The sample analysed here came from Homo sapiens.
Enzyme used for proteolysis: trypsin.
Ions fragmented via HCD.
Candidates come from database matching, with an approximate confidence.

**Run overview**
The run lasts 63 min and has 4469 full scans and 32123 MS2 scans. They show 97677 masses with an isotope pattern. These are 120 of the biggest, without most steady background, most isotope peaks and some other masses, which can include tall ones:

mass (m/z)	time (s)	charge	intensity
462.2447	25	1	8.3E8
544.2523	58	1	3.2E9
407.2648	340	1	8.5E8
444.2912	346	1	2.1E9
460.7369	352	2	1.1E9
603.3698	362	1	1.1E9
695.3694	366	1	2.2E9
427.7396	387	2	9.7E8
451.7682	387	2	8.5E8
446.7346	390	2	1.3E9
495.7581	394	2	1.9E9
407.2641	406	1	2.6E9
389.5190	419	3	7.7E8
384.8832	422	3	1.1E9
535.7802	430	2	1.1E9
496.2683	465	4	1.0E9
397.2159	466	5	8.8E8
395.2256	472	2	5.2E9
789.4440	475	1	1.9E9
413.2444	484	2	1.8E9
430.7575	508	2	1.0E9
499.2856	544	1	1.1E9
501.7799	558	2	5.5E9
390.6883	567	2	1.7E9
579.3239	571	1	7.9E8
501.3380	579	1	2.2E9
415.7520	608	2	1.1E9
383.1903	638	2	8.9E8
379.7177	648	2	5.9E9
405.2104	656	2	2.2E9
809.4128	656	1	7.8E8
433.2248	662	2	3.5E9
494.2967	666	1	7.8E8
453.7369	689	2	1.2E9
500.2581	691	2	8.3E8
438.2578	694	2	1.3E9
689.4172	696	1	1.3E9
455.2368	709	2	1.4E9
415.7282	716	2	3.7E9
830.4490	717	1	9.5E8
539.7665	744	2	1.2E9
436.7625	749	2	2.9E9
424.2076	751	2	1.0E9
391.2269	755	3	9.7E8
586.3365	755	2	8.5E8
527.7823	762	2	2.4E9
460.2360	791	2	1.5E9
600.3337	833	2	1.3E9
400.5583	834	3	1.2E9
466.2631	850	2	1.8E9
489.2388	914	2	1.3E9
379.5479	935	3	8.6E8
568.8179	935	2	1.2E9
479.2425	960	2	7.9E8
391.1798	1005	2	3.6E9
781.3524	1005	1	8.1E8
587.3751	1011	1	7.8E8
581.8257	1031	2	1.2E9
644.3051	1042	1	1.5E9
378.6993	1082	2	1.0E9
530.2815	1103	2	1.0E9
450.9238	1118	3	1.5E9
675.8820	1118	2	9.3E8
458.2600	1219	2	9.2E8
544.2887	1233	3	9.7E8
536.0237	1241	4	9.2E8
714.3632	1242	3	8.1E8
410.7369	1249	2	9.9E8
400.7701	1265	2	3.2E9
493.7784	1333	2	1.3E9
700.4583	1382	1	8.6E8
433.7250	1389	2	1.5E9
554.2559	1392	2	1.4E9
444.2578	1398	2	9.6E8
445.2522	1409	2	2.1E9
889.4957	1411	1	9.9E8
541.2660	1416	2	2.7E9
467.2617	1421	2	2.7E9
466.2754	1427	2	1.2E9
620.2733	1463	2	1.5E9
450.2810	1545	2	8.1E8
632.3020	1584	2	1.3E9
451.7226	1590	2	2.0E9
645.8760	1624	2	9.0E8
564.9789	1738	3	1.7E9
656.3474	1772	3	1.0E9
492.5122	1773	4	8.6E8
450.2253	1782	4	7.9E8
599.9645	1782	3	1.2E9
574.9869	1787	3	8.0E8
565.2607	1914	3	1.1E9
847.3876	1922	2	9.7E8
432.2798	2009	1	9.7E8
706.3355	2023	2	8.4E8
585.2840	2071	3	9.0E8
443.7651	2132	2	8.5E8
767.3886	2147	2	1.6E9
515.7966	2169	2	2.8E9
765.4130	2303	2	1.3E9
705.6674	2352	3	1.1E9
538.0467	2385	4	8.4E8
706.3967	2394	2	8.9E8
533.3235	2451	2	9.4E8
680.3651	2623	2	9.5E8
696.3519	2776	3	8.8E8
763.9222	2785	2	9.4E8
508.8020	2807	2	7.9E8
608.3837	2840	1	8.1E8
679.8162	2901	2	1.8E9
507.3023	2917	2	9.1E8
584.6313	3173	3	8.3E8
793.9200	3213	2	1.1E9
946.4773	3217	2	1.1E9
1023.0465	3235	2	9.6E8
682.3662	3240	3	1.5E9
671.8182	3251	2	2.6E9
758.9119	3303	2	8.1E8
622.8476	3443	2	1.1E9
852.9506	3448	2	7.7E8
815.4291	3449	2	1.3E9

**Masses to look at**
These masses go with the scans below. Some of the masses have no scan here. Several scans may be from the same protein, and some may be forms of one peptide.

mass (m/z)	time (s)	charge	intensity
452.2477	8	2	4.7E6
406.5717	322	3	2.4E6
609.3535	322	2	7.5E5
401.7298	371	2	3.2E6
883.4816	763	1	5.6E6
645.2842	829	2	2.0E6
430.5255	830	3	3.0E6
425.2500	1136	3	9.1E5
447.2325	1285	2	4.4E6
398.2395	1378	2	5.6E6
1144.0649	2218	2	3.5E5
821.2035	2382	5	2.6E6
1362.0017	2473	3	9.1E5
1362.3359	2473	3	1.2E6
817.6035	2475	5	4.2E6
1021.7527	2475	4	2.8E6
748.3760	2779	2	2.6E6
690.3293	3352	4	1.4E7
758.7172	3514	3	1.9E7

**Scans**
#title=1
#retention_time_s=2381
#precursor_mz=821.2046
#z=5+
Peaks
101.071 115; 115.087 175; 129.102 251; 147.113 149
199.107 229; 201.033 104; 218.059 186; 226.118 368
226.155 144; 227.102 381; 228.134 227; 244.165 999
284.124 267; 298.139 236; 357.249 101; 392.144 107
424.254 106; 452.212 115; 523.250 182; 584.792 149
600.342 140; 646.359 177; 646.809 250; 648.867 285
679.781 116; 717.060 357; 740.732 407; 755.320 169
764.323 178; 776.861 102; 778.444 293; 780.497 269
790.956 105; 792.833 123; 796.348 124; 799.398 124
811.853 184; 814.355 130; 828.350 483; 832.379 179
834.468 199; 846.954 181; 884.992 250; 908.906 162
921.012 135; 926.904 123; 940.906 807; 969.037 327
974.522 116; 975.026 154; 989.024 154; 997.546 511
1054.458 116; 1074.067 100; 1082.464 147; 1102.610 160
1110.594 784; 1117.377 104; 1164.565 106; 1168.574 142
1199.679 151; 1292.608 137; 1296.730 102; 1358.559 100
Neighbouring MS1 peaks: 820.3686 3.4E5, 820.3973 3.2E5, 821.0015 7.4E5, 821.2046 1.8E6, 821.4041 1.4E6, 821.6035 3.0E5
Identified fragments:
147.11	y1 +K
244.17	y2 +P
357.25	y3 +I
780.50	y7
790.96	y14(2+)
834.47	y15(2+) +S
884.99	y16(2+) +T
969.04	y18(2+) +PA
646.36	y18(3+)
997.55	y19(2+) +G
1110.59	y21(2+) +PE
740.73	y21(3+)
218.06	b2 +GC[+57.0215]
1117.38	b10
1358.56	b12 +KL
679.78	b12(2+)
792.83	b14(2+) +PE
828.35	b15(2+) +A
940.91	b17(2+) +PQ
1082.46	b20(2+) +PEG
129.10	y1-H2O
226.16	y2-H2O
199.11	internal-PE-CO
226.12	internal-PQ
227.10	internal-PE
228.13	internal-LN
284.12	internal-PEG
298.14	internal-PEA
424.25	internal-PLNV
452.21	internal-PQPE
523.25	internal-PEAPQ
101.07	Imm-Q
Top hit: GC[+57.0215]TM[+15.9949]GPHC[+57.0215]AEKLPEAPQPEGPATSSSLQEQKPLNVIPK with an M+2 precursor, 80%; anything else, 20%
Protein: Integrin beta-1-binding protein 2 (ITGB1BP2, Q9UKP3), if the peptide is right

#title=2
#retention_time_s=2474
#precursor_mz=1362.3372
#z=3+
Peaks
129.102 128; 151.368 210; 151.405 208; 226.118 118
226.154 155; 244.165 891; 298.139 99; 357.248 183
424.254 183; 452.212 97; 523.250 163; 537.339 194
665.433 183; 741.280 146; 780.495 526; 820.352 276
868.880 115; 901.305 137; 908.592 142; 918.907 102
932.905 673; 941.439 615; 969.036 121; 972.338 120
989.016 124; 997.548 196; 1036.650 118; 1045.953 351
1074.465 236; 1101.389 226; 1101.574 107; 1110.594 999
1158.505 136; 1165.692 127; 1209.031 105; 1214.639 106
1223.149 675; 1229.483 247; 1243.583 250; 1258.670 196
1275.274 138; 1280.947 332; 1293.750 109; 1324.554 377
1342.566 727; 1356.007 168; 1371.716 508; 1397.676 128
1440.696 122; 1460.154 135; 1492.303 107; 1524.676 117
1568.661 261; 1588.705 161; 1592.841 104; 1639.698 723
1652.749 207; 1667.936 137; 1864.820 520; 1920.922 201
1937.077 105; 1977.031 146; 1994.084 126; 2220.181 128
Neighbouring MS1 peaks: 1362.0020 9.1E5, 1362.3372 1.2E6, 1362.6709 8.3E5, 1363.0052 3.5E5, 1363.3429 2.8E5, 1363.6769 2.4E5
Identified fragments:
244.17	y2 +PK
357.25	y3 +I
780.50	y7
908.59	y8 +K
1036.65	y9 +Q
1165.69	y10 +E
1293.75	y11 +Q
1667.94	y15
1937.08	y18 +PAT
969.04	y18(2+)
1994.08	y19 +G
997.55	y19(2+)
2220.18	y21 +PE
1110.59	y21(2+)
1223.15	y23(2+) +PQ
1258.67	y24(2+) +A
1371.72	y26(2+) +PE
1492.30	y28(2+) +KL
741.28	b7
901.31	b8 +C[+57.0215]
972.34	b9 +A
1101.39	b10 +E
1229.48	b11 +K
1342.57	b12 +L
1568.66	b14 +PE
1639.70	b15 +A
820.35	b15(2+)
868.88	b16(2+) +P
1864.82	b17 +Q
932.91	b17(2+)
1045.95	b19(2+) +PE
1074.47	b20(2+) +G
1158.51	b22(2+) +PA
1209.03	b23(2+) +T
1460.15	b28(2+)
1524.68	b29(2+) +E
1588.71	b30(2+) +Q
1652.75	b31(2+) +K
1920.92	b36(2+)
129.10	y1-H2O
226.15	y2-H2O
1214.64	y23-NH3(2+)
1324.55	b12-H2O
1356.01	parent-H2O(3+)
226.12	internal-PQ
298.14	internal-PEA
424.25	internal-PLNV
452.21	internal-PQPE
523.25	internal-PEAPQ
537.34	internal-PLNVI
Top hit: GC[+57.0215]TMGPHC[+57.0215]AEKLPEAPQPEGPATSSSLQEQKPLNVIPK with an M+1 precursor, 99%
Protein: Integrin beta-1-binding protein 2 (ITGB1BP2, Q9UKP3)

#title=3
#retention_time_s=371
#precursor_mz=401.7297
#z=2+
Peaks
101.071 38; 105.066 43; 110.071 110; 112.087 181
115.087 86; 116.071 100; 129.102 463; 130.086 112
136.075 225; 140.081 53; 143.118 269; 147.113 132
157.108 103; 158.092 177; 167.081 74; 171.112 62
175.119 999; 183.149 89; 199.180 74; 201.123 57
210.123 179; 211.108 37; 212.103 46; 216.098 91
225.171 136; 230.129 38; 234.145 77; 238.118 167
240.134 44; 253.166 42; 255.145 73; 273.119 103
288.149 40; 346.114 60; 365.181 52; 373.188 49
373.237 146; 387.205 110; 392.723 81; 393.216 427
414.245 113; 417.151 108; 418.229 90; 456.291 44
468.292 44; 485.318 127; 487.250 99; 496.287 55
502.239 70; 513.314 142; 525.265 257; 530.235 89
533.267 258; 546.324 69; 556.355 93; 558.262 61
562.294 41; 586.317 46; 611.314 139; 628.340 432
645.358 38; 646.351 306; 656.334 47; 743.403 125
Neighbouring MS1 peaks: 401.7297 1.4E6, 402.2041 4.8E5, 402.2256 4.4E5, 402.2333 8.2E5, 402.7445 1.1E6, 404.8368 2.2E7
Identified fragments:
175.12	y1 +R
533.27	y5
646.35	y6 +I
414.25	b4
513.31	b5 +V
628.34	b6 +D
157.11	y1-H2O
158.09	y1-NH3
273.12	y2-NH3
253.17	b2-NH3
496.29	b5-NH3
611.31	b6-NH3
485.32	a5
392.72	parent-H2O(2+)
393.22	parent-NH3(2+)
112.09	Imm-R-NH3
Top hit: RISGVDR, 99%
Protein: NADH dehydrogenase [ubiquinone] 1 alpha subcomplex subunit 1 (NDUFA1, O15239)

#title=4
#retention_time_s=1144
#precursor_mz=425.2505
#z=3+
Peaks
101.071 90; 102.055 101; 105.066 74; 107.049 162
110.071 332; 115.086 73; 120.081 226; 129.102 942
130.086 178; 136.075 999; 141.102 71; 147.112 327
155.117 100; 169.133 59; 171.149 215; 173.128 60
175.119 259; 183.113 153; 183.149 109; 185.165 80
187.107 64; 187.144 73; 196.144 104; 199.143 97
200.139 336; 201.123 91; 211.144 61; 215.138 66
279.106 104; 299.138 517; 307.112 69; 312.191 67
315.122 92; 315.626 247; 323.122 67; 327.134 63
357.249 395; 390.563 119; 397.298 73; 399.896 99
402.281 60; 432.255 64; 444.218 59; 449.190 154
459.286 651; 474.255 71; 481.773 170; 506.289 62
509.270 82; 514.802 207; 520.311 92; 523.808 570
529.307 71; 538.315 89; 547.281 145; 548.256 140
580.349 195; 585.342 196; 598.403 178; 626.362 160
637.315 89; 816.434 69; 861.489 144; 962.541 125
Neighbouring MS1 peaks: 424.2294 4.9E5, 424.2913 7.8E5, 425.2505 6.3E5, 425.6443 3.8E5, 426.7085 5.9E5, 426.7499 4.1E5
Identified fragments:
175.12	y1 +R
402.28	y3 +KV
598.40	y5 +PV
459.29	y7(2+) +YR
523.81	y8(2+) +E
580.35	y9(2+) +L
514.80	y8-H2O(2+)
200.14	a2
102.06	Imm-E
136.08	Imm-Y
Top hit: NLEYRPVKVR, 99%
Protein: Surfeit locus protein 1 (SURF1, Q15526)

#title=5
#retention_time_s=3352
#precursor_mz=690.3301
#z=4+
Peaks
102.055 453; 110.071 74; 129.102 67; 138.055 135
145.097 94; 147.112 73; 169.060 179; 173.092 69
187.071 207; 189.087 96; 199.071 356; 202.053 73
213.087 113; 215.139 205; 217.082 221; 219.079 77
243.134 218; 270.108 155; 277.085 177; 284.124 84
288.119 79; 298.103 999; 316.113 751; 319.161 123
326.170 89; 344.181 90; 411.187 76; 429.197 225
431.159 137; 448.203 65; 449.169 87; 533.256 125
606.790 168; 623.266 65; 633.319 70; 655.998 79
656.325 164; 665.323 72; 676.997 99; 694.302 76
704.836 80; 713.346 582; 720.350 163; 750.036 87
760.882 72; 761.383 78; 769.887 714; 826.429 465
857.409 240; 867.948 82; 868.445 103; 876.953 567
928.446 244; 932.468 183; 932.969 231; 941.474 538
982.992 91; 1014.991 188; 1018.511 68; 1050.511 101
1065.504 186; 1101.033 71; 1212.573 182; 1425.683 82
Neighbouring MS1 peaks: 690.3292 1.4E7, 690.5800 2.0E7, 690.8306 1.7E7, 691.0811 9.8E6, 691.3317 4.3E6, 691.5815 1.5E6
Identified fragments:
147.11	y1 +K
319.16	y3 +GD
448.20	y4 +E
633.32	y6 +GK
720.35	y7 +S
857.41	y8 +H
928.45	y9 +A
1065.50	y10 +H
533.26	y10(2+)
1212.57	y11 +F
606.79	y11(2+)
656.33	y12(2+) +V
1425.68	y13 +N
713.35	y13(2+)
769.89	y14(2+) +I
826.43	y15(2+) +L
876.95	y16(2+) +T
941.47	y17(2+) +E
1014.99	y18(2+) +M[+15.9949]
677.00	y18(3+)
1050.51	y19(2+) +A
1101.03	y20(2+) +T
187.07	b2 +[+42.0106]-GS
316.11	b3 +E
429.20	b4 +L
129.10	y1-H2O
704.84	y13-NH3(2+)
760.88	y14-H2O(2+)
867.95	y16-H2O(2+)
868.45	y16-NH3(2+)
932.47	y17-H2O(2+)
932.97	y17-NH3(2+)
982.99	y18-CH4SO(2+)
1018.51	y19-CH4SO(2+)
169.06	b2-H2O
298.10	b3-H2O
411.19	b4-H2O
288.12	a3
145.10	internal-TA-CO
173.09	internal-TA
189.09	internal-SE-CO
199.07	internal-SE-H2O
215.14	internal-TL
217.08	internal-SE
219.08	internal-AM[+15.9949]
243.13	internal-EL
277.09	internal-M[+15.9949]E
326.17	internal-LET-H2O
344.18	internal-LET
449.17	internal-ETAM[+15.9949]
102.06	Imm-E
110.07	Imm-H
761.38	y14-H2O(2+) iso1
Top hit: [+42.0106]-GSELETAM[+15.9949]ETLINVFHAHSGKEGDK, 99%
Protein: Protein S100-A1 (S100A1, P23297)

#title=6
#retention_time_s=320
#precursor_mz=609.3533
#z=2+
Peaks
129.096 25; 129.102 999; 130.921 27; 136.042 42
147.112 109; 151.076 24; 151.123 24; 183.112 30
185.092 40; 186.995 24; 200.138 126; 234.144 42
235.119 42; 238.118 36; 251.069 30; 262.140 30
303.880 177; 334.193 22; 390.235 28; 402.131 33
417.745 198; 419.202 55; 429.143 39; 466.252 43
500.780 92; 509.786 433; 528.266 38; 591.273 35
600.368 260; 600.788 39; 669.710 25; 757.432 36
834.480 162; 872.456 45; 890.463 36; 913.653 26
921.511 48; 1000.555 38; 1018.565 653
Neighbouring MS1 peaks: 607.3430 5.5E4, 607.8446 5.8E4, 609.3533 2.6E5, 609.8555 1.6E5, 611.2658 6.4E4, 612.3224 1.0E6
Identified fragments:
147.11	y1 +K
262.14	y2 +D
390.24	y3 +K
600.37	y5 +PI
834.48	y7 +PH
417.75	y7(2+)
921.51	y8 +S
1018.57	y9 +P
509.79	y9(2+)
200.14	b2 +AK
129.10	y1-H2O
1000.56	y9-H2O
500.78	y9-H2O(2+)
183.11	b2-NH3
185.09	internal-PS
235.12	internal-PH
419.20	internal-PSPH
Top hit: AKPSPHPIKDK, 99%
Protein: MYND-type zinc finger-containing chromatin reader ZMYND8 (ZMYND8, Q9ULU4)

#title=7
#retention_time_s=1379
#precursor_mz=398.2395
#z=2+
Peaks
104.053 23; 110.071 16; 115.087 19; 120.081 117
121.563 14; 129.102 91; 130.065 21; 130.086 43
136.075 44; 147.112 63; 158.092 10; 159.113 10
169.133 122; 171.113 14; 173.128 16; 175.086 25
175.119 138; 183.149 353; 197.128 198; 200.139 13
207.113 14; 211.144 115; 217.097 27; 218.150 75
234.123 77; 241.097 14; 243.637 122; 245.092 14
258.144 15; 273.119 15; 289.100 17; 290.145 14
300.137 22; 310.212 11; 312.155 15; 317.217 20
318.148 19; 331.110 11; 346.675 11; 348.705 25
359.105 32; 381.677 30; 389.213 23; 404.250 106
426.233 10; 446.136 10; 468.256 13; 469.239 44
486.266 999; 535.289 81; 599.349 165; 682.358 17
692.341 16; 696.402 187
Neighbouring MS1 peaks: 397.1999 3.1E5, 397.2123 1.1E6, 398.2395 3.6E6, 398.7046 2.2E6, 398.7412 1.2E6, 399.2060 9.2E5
Identified fragments:
175.12	y1 +R
290.15	y2 +D
389.21	y3 +V
486.27	y4 +P
243.64	y4(2+)
599.35	y5 +I
696.40	y6 +P
348.71	y6(2+)
197.13	b2 +VP
310.21	b3 +I
158.09	y1-NH3
273.12	y2-NH3
468.26	y4-H2O
469.24	y4-NH3
169.13	a2
183.15	internal-PI-CO
211.14	internal-PI
312.16	internal-PVD
Top hit: VPIPVDR, 99%
Protein: Glycerol-3-phosphate dehydrogenase, mitochondrial (GPD2, P43304)

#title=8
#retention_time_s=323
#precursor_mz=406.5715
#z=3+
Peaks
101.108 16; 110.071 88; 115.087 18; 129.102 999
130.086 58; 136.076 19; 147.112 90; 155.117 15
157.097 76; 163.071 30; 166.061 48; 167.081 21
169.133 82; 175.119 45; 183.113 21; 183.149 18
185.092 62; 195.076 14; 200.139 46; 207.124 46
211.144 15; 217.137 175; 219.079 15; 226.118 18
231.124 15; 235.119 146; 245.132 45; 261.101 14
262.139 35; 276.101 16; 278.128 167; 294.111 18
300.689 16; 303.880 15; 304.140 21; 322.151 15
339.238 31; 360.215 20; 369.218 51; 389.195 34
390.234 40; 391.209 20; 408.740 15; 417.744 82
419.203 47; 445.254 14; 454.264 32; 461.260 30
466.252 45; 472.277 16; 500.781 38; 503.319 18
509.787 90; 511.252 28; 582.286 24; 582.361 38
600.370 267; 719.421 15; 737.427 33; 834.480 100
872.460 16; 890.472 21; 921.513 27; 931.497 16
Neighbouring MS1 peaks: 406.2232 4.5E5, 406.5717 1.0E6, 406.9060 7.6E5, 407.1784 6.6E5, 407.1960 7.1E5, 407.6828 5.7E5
The same neutral mass as scan 6, at another charge and at about the same time. Shared peaks include scan 6's y1, y2, y3, y5, y7, y7(2+), y8 and y9(2+).
Identified fragments:
147.11	y1 +K
262.14	y2 +D
390.23	y3 +K
503.32	y4 +I
600.37	y5 +P
300.69	y5(2+)
737.43	y6 +H
369.22	y6(2+)
834.48	y7 +P
417.74	y7(2+)
921.51	y8 +S
461.26	y8(2+)
509.79	y9(2+) +P
200.14	b2 +AK
129.10	y1-H2O
130.09	y1-NH3
582.36	y5-H2O
719.42	y6-H2O
360.22	y6-H2O(2+)
408.74	y7-H2O(2+)
500.78	y9-H2O(2+)
183.11	b2-NH3
304.14	internal-SPH-H2O
322.15	internal-SPH
339.24	internal-PIK
419.20	internal-PSPH
445.25	internal-PHPI
454.26	internal-PIKD
101.11	Imm-K
110.07	Imm-H
Top hit: AKPSPHPIKDK, 99%
Protein: MYND-type zinc finger-containing chromatin reader ZMYND8 (ZMYND8, Q9ULU4)

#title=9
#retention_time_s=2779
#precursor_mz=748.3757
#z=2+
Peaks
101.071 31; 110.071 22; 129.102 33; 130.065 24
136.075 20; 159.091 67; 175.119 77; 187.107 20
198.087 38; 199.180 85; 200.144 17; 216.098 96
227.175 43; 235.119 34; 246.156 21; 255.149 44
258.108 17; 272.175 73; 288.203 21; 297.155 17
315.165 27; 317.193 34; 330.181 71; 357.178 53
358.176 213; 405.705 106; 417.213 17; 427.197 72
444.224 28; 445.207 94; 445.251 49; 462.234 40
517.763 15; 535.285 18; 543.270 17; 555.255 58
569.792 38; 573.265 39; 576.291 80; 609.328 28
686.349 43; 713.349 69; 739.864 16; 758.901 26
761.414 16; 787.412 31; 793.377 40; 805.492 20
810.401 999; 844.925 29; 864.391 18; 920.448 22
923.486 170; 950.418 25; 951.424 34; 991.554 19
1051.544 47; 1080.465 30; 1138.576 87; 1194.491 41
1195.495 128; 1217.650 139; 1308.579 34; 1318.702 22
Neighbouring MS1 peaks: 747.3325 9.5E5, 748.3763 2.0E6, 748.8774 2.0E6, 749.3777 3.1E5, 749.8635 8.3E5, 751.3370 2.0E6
Identified fragments:
175.12	y1 +R
246.16	y2 +A
317.19	y3 +A
445.25	y4 +Q
576.29	y5 +M
713.35	y6 +H
357.18	y6(2+)
810.40	y7 +P
405.71	y7(2+)
923.49	y8 +L
1051.54	y9 +Q
1138.58	y10 +S
569.79	y10(2+)
358.18	b3 +[-17.0265]-QFV
445.21	b4 +S
573.27	b5 +Q
686.35	b6 +L
793.38	y7-NH3
517.76	y9-NH3(2+)
427.20	b4-H2O
555.26	b5-H2O
330.18	a3
417.21	a4
739.86	parent-NH3(2+)
187.11	internal-VS
198.09	internal-SQ-H2O
216.10	internal-SQ
235.12	internal-PH
297.16	internal-VSQ-H2O
315.17	internal-VSQ
462.23	internal-FVSQ
101.07	Imm-Q
110.07	Imm-H
Top hit: [-17.0265]-QFVSQLPHMQAAR, 99%
Protein: Vacuolar protein sorting-associated protein 33A (VPS33A, Q96AX1)

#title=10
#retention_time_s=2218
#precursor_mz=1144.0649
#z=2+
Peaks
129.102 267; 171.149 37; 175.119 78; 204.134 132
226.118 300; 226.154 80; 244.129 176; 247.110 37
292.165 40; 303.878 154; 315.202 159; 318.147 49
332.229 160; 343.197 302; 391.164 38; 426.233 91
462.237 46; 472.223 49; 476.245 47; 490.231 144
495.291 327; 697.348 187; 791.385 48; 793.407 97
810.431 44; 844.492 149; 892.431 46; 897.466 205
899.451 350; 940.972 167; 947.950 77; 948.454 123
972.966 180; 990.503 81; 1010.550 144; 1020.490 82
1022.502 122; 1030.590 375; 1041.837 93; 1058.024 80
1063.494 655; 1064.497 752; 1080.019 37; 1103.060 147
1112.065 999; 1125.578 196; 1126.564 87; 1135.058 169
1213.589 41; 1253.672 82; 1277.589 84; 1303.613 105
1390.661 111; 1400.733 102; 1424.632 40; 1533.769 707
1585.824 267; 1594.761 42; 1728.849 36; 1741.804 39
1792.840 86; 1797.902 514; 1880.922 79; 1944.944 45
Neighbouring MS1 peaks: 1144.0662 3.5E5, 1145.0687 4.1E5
Identified fragments:
204.13	y2 +GK
332.23	y3 +K
495.29	y4 +Y
697.35	y6 +SD
810.43	y7 +L
897.47	y8 +S
1010.55	y9 +I
1125.58	y10 +D
1253.67	y11 +K
1400.73	y12 +F
1585.82	y14 +GQ
793.41	y14(2+)
1797.90	y16 +PD
899.45	y16(2+)
1944.94	y17 +M[+15.9949]
972.97	y17(2+)
1022.50	y18(2+) +V
1058.02	y19(2+) +A
244.13	b3 +ATA
343.20	b4 +V
490.23	b5 +M[+15.9949]
1277.59	b12
1390.66	b13 +I
1792.84	b17
129.10	y1-H2O
315.20	y3-NH3
940.97	y17-CH4SO(2+)
990.50	y18-CH4SO(2+)
226.12	b3-H2O
426.23	b5-CH4SO
472.22	b5-H2O
1213.59	b12-CH4SO
1728.85	b17-CH4SO
462.24	a5
1112.07	parent-CH4SO(2+)
1135.06	parent-H2O(2+)
247.11	internal-VM[+15.9949]
292.17	internal-YK
318.15	internal-AVM[+15.9949]
Top hit: ATAVM[+15.9949]PDGQFKDISLSDYKGK, 99%
Protein: Peroxiredoxin-1 (PRDX1, Q06830)

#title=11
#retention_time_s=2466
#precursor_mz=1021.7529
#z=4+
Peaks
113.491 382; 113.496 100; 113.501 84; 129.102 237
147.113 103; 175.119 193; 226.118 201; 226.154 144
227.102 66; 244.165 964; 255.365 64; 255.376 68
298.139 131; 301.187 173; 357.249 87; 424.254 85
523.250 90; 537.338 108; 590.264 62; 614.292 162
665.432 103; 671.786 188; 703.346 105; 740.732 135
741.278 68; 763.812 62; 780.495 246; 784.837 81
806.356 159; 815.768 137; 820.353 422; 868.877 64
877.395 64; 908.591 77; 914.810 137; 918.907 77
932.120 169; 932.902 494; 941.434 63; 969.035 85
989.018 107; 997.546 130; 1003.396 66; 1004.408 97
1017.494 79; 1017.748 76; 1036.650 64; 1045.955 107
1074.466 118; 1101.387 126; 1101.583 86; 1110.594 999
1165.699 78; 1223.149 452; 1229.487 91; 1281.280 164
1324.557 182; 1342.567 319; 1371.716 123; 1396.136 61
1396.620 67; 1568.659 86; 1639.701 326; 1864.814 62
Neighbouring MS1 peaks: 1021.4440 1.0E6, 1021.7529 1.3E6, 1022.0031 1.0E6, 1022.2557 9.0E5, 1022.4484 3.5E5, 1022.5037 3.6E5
Identified fragments:
147.11	y1 +K
244.17	y2 +P
357.25	y3 +I
780.50	y7
908.59	y8 +K
1036.65	y9 +Q
1165.70	y10 +E
969.04	y18(2+)
997.55	y19(2+) +G
1110.59	y21(2+) +PE
740.73	y21(3+)
1223.15	y23(2+) +PQ
815.77	y23(3+)
1371.72	y26(2+) +PEA
914.81	y26(3+)
741.28	b7
1101.39	b10 +C[+57.0215]AE
1229.49	b11 +K
1342.57	b12 +L
671.79	b12(2+)
1568.66	b14 +PE
784.84	b14(2+)
1639.70	b15 +A
820.35	b15(2+)
868.88	b16(2+) +P
1864.81	b17 +Q
932.90	b17(2+)
1045.96	b19(2+) +PE
1074.47	b20(2+) +G
806.36	b23(3+) +PAT
1396.14	b27(2+)
129.10	y1-H2O
226.15	y2-H2O
1101.58	y21-H2O(2+)
1324.56	b12-H2O
1017.49	parent-NH3(4+)
226.12	internal-PQ
227.10	internal-PE
298.14	internal-PEA
424.25	internal-PLNV
523.25	internal-PEAPQ
537.34	internal-PLNVI
1017.75	parent-NH3(4+) iso1
Top hit: GC[+57.0215]TMGPHC[+57.0215]AEKLPEAPQPEGPATSSSLQEQKPLNVIPK, 99%
Protein: Integrin beta-1-binding protein 2 (ITGB1BP2, Q9UKP3)

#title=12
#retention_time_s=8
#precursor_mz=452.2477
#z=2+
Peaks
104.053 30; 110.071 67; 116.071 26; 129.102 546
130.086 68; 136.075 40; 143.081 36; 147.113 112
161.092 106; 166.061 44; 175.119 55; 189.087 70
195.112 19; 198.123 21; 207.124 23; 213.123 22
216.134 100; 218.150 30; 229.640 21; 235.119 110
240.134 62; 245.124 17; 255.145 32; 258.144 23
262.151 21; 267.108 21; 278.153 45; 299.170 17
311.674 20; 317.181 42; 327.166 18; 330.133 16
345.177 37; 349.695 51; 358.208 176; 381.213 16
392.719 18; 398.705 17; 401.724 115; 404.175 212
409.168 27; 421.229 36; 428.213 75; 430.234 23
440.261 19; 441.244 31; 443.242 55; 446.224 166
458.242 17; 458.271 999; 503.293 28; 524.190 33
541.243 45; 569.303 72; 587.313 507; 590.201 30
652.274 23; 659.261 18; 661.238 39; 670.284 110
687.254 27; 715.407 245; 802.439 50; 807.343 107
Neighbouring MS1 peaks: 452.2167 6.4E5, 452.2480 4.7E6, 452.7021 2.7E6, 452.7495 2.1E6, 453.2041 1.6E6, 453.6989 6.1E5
Identified fragments:
175.12	y1 +R
262.15	y2 +S
458.27	y4 +PV
229.64	y4(2+)
587.31	y5 +E
715.41	y6 +K
358.21	y6(2+)
802.44	y7 +S
401.72	y7(2+)
189.09	b2 +TS
317.18	b3 +K
446.22	b4 +E
245.12	y2-NH3
440.26	y4-H2O
441.24	y4-NH3
569.30	y5-H2O
349.70	y6-NH3(2+)
392.72	y7-H2O(2+)
299.17	b3-H2O
428.21	b4-H2O
161.09	a2
443.24	parent-H2O(2+)
198.12	internal-SK-H2O
216.13	internal-SK
240.13	internal-KE-H2O
258.14	internal-KE
327.17	internal-SKE-H2O
345.18	internal-SKE
Top hit: TSKEPVSR, 99%
Protein: AP-2 complex subunit alpha-1 (AP2A1, O95782)

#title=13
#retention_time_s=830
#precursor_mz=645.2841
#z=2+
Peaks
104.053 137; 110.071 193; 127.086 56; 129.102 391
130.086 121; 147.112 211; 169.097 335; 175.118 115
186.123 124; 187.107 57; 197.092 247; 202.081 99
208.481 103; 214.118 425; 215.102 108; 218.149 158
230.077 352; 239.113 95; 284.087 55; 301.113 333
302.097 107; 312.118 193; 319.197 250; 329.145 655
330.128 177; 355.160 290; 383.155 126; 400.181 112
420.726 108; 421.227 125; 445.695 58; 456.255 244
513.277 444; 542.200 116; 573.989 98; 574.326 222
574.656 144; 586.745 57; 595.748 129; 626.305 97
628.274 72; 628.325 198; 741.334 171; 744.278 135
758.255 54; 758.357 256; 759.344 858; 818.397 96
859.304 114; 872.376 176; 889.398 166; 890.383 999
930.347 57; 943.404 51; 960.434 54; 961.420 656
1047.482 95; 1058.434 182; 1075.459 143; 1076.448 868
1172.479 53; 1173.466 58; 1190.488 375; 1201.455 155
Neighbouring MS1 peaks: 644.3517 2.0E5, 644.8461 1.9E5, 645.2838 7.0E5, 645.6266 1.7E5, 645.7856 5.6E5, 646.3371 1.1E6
Identified fragments:
147.11	y1 +K
218.15	y2 +A
319.20	y3 +T
456.26	y4 +H
513.28	y5 +G
759.34	y7 +N[+0.9840]M
890.38	y8 +M
445.70	y8(2+)
961.42	y9 +A
1076.45	y10 +D
1190.49	y11 +N
595.75	y11(2+)
214.12	b2 +VN
329.15	b3 +D
400.18	b4 +A
129.10	y1-H2O
130.09	y1-NH3
626.31	y6-H2O
741.33	y7-H2O
872.38	y8-H2O
943.40	y9-H2O
1058.43	y10-H2O
1172.48	y11-H2O
1173.47	y11-NH3
586.75	y11-H2O(2+)
197.09	b2-NH3
312.12	b3-NH3
383.16	b4-NH3
186.12	a2
202.08	internal-ND-CO
230.08	internal-ND
239.11	internal-HT
301.11	internal-NDA
104.05	Imm-M
110.07	Imm-H
Top hit: VNDAMN[+0.9840]MGHTAK, 95%
Protein: Ubiquinone biosynthesis protein COQ9, mitochondrial (COQ9, O75208)

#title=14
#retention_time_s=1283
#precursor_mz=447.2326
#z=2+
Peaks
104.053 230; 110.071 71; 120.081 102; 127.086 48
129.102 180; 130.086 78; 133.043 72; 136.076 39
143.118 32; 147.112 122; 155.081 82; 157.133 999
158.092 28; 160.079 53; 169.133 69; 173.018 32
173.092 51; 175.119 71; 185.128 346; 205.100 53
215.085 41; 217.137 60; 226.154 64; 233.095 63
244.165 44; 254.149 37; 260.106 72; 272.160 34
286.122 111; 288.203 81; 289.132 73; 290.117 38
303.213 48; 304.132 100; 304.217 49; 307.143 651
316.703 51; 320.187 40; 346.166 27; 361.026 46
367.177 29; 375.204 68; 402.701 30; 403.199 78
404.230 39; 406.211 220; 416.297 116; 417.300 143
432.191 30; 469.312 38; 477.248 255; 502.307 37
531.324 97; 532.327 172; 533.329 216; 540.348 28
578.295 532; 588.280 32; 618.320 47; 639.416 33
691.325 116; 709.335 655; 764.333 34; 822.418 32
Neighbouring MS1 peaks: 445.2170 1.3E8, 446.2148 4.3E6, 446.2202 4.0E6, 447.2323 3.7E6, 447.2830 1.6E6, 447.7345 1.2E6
Identified fragments:
147.11	y1 +K
307.14	y2 +C[+57.0215]
406.21	y3 +V
477.25	y4 +A
578.30	y5 +T
709.34	y6 +M
822.42	y7 +L
185.13	b2 +AL
129.10	y1-H2O
130.09	y1-NH3
289.13	y2-H2O
290.12	y2-NH3
691.33	y6-H2O
346.17	y6-H2O(2+)
403.20	y7-NH3(2+)
157.13	a2
155.08	internal-TA-H2O
173.09	internal-TA
205.10	internal-MT-CO
215.09	internal-MT-H2O
233.10	internal-MT
254.15	internal-TAV-H2O
260.11	internal-VC[+57.0215]
272.16	internal-TAV
286.12	internal-MTA-H2O
304.13	internal-MTA
432.19	internal-TAVC[+57.0215]
104.05	Imm-M
133.04	Imm-C(cam)
Top hit: ALMTAVC[+57.0215]K, 99%
Protein: Eukaryotic translation initiation factor 4 gamma 3 (EIF4G3, O43432)

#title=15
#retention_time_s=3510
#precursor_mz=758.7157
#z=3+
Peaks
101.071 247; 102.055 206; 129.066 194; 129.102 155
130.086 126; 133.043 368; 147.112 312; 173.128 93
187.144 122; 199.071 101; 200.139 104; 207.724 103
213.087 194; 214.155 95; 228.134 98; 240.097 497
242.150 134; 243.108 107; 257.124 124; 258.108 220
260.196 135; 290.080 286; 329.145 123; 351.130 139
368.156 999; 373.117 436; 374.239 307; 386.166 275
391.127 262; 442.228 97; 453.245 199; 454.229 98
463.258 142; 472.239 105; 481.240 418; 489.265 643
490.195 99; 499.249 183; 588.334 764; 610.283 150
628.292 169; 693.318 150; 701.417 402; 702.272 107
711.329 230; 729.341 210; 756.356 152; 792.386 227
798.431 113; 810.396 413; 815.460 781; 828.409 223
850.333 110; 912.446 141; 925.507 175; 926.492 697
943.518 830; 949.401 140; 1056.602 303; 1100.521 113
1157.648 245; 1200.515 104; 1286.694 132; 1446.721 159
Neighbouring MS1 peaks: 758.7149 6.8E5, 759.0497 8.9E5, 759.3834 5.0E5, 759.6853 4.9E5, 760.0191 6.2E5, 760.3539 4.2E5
Identified fragments:
147.11	y1 +K
260.20	y2 +I
374.24	y3 +N
489.27	y4 +D
588.33	y5 +V
701.42	y6 +L
815.46	y7 +N
943.52	y8 +Q
1056.60	y9 +I
1157.65	y10 +T
1286.69	y11 +E
1446.72	y12 +C[+57.0215]
258.11	b2 +EQ
386.17	b3 +Q
499.25	b4 +I
628.29	b5 +E
729.34	b6 +T
828.41	b7 +V
129.10	y1-H2O
130.09	y1-NH3
472.24	y4-NH3
798.43	y7-NH3
925.51	y8-H2O
926.49	y8-NH3
463.26	y8-H2O(2+)
240.10	b2-H2O
368.16	b3-H2O
481.24	b4-H2O
610.28	b5-H2O
711.33	b6-H2O
810.40	b7-H2O
1200.52	b10-H2O
102.06	a1
200.14	internal-NL-CO
214.16	internal-QI-CO
228.13	internal-NL
242.15	internal-QI
243.11	internal-QN
257.12	internal-QQ
290.08	internal-C[+57.0215]E
329.15	internal-VDN
373.12	internal-C[+57.0215]ET-H2O
391.13	internal-C[+57.0215]ET
442.23	internal-NLVD
490.20	internal-ETVC[+57.0215]
101.07	Imm-Q
133.04	Imm-C(cam)
Top hit: EQQIETVC[+57.0215]ETIQNLVDNIK, 99%
Protein: Serine/threonine-protein kinase SMG1 (SMG1, Q96Q15)

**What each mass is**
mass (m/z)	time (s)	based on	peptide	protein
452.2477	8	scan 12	TSKEPVSR	AP2A1
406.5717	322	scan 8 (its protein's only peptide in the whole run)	AKPSPHPIKDK	ZMYND8 (rests on one peptide)
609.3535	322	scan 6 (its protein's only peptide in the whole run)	AKPSPHPIKDK	ZMYND8 (rests on one peptide)
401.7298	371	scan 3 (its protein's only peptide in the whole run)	RISGVDR	NDUFA1 (rests on one peptide)
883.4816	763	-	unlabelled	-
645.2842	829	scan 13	VNDAMN[+0.9840]MGHTAK	COQ9
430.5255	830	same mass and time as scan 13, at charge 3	VNDAMN[+0.9840]MGHTAK	COQ9
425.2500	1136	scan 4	NLEYRPVKVR	SURF1
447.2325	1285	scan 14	ALMTAVC[+57.0215]K	EIF4G3
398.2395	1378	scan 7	VPIPVDR	GPD2
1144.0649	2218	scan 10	ATAVM[+15.9949]PDGQFKDISLSDYKGK	PRDX1
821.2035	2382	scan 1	GC[+57.0215]TM[+15.9949]GPHC[+57.0215]AEKLPEAPQPEGPATSSSLQEQKPLNVIPK with an M+2 precursor (uncertain)	ITGB1BP2, if the peptide is right
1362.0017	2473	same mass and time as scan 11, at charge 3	GC[+57.0215]TMGPHC[+57.0215]AEKLPEAPQPEGPATSSSLQEQKPLNVIPK	ITGB1BP2
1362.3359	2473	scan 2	GC[+57.0215]TMGPHC[+57.0215]AEKLPEAPQPEGPATSSSLQEQKPLNVIPK with an M+1 precursor	ITGB1BP2
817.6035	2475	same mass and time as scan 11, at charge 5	GC[+57.0215]TMGPHC[+57.0215]AEKLPEAPQPEGPATSSSLQEQKPLNVIPK	ITGB1BP2
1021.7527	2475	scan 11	GC[+57.0215]TMGPHC[+57.0215]AEKLPEAPQPEGPATSSSLQEQKPLNVIPK	ITGB1BP2
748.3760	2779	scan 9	[-17.0265]-QFVSQLPHMQAAR	VPS33A
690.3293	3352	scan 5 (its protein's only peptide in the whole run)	[+42.0106]-GSELETAM[+15.9949]ETLINVFHAHSGKEGDK	S100A1 (rests on one peptide)
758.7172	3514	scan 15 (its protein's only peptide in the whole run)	EQQIETVC[+57.0215]ETIQNLVDNIK	SMG1 (rests on one peptide)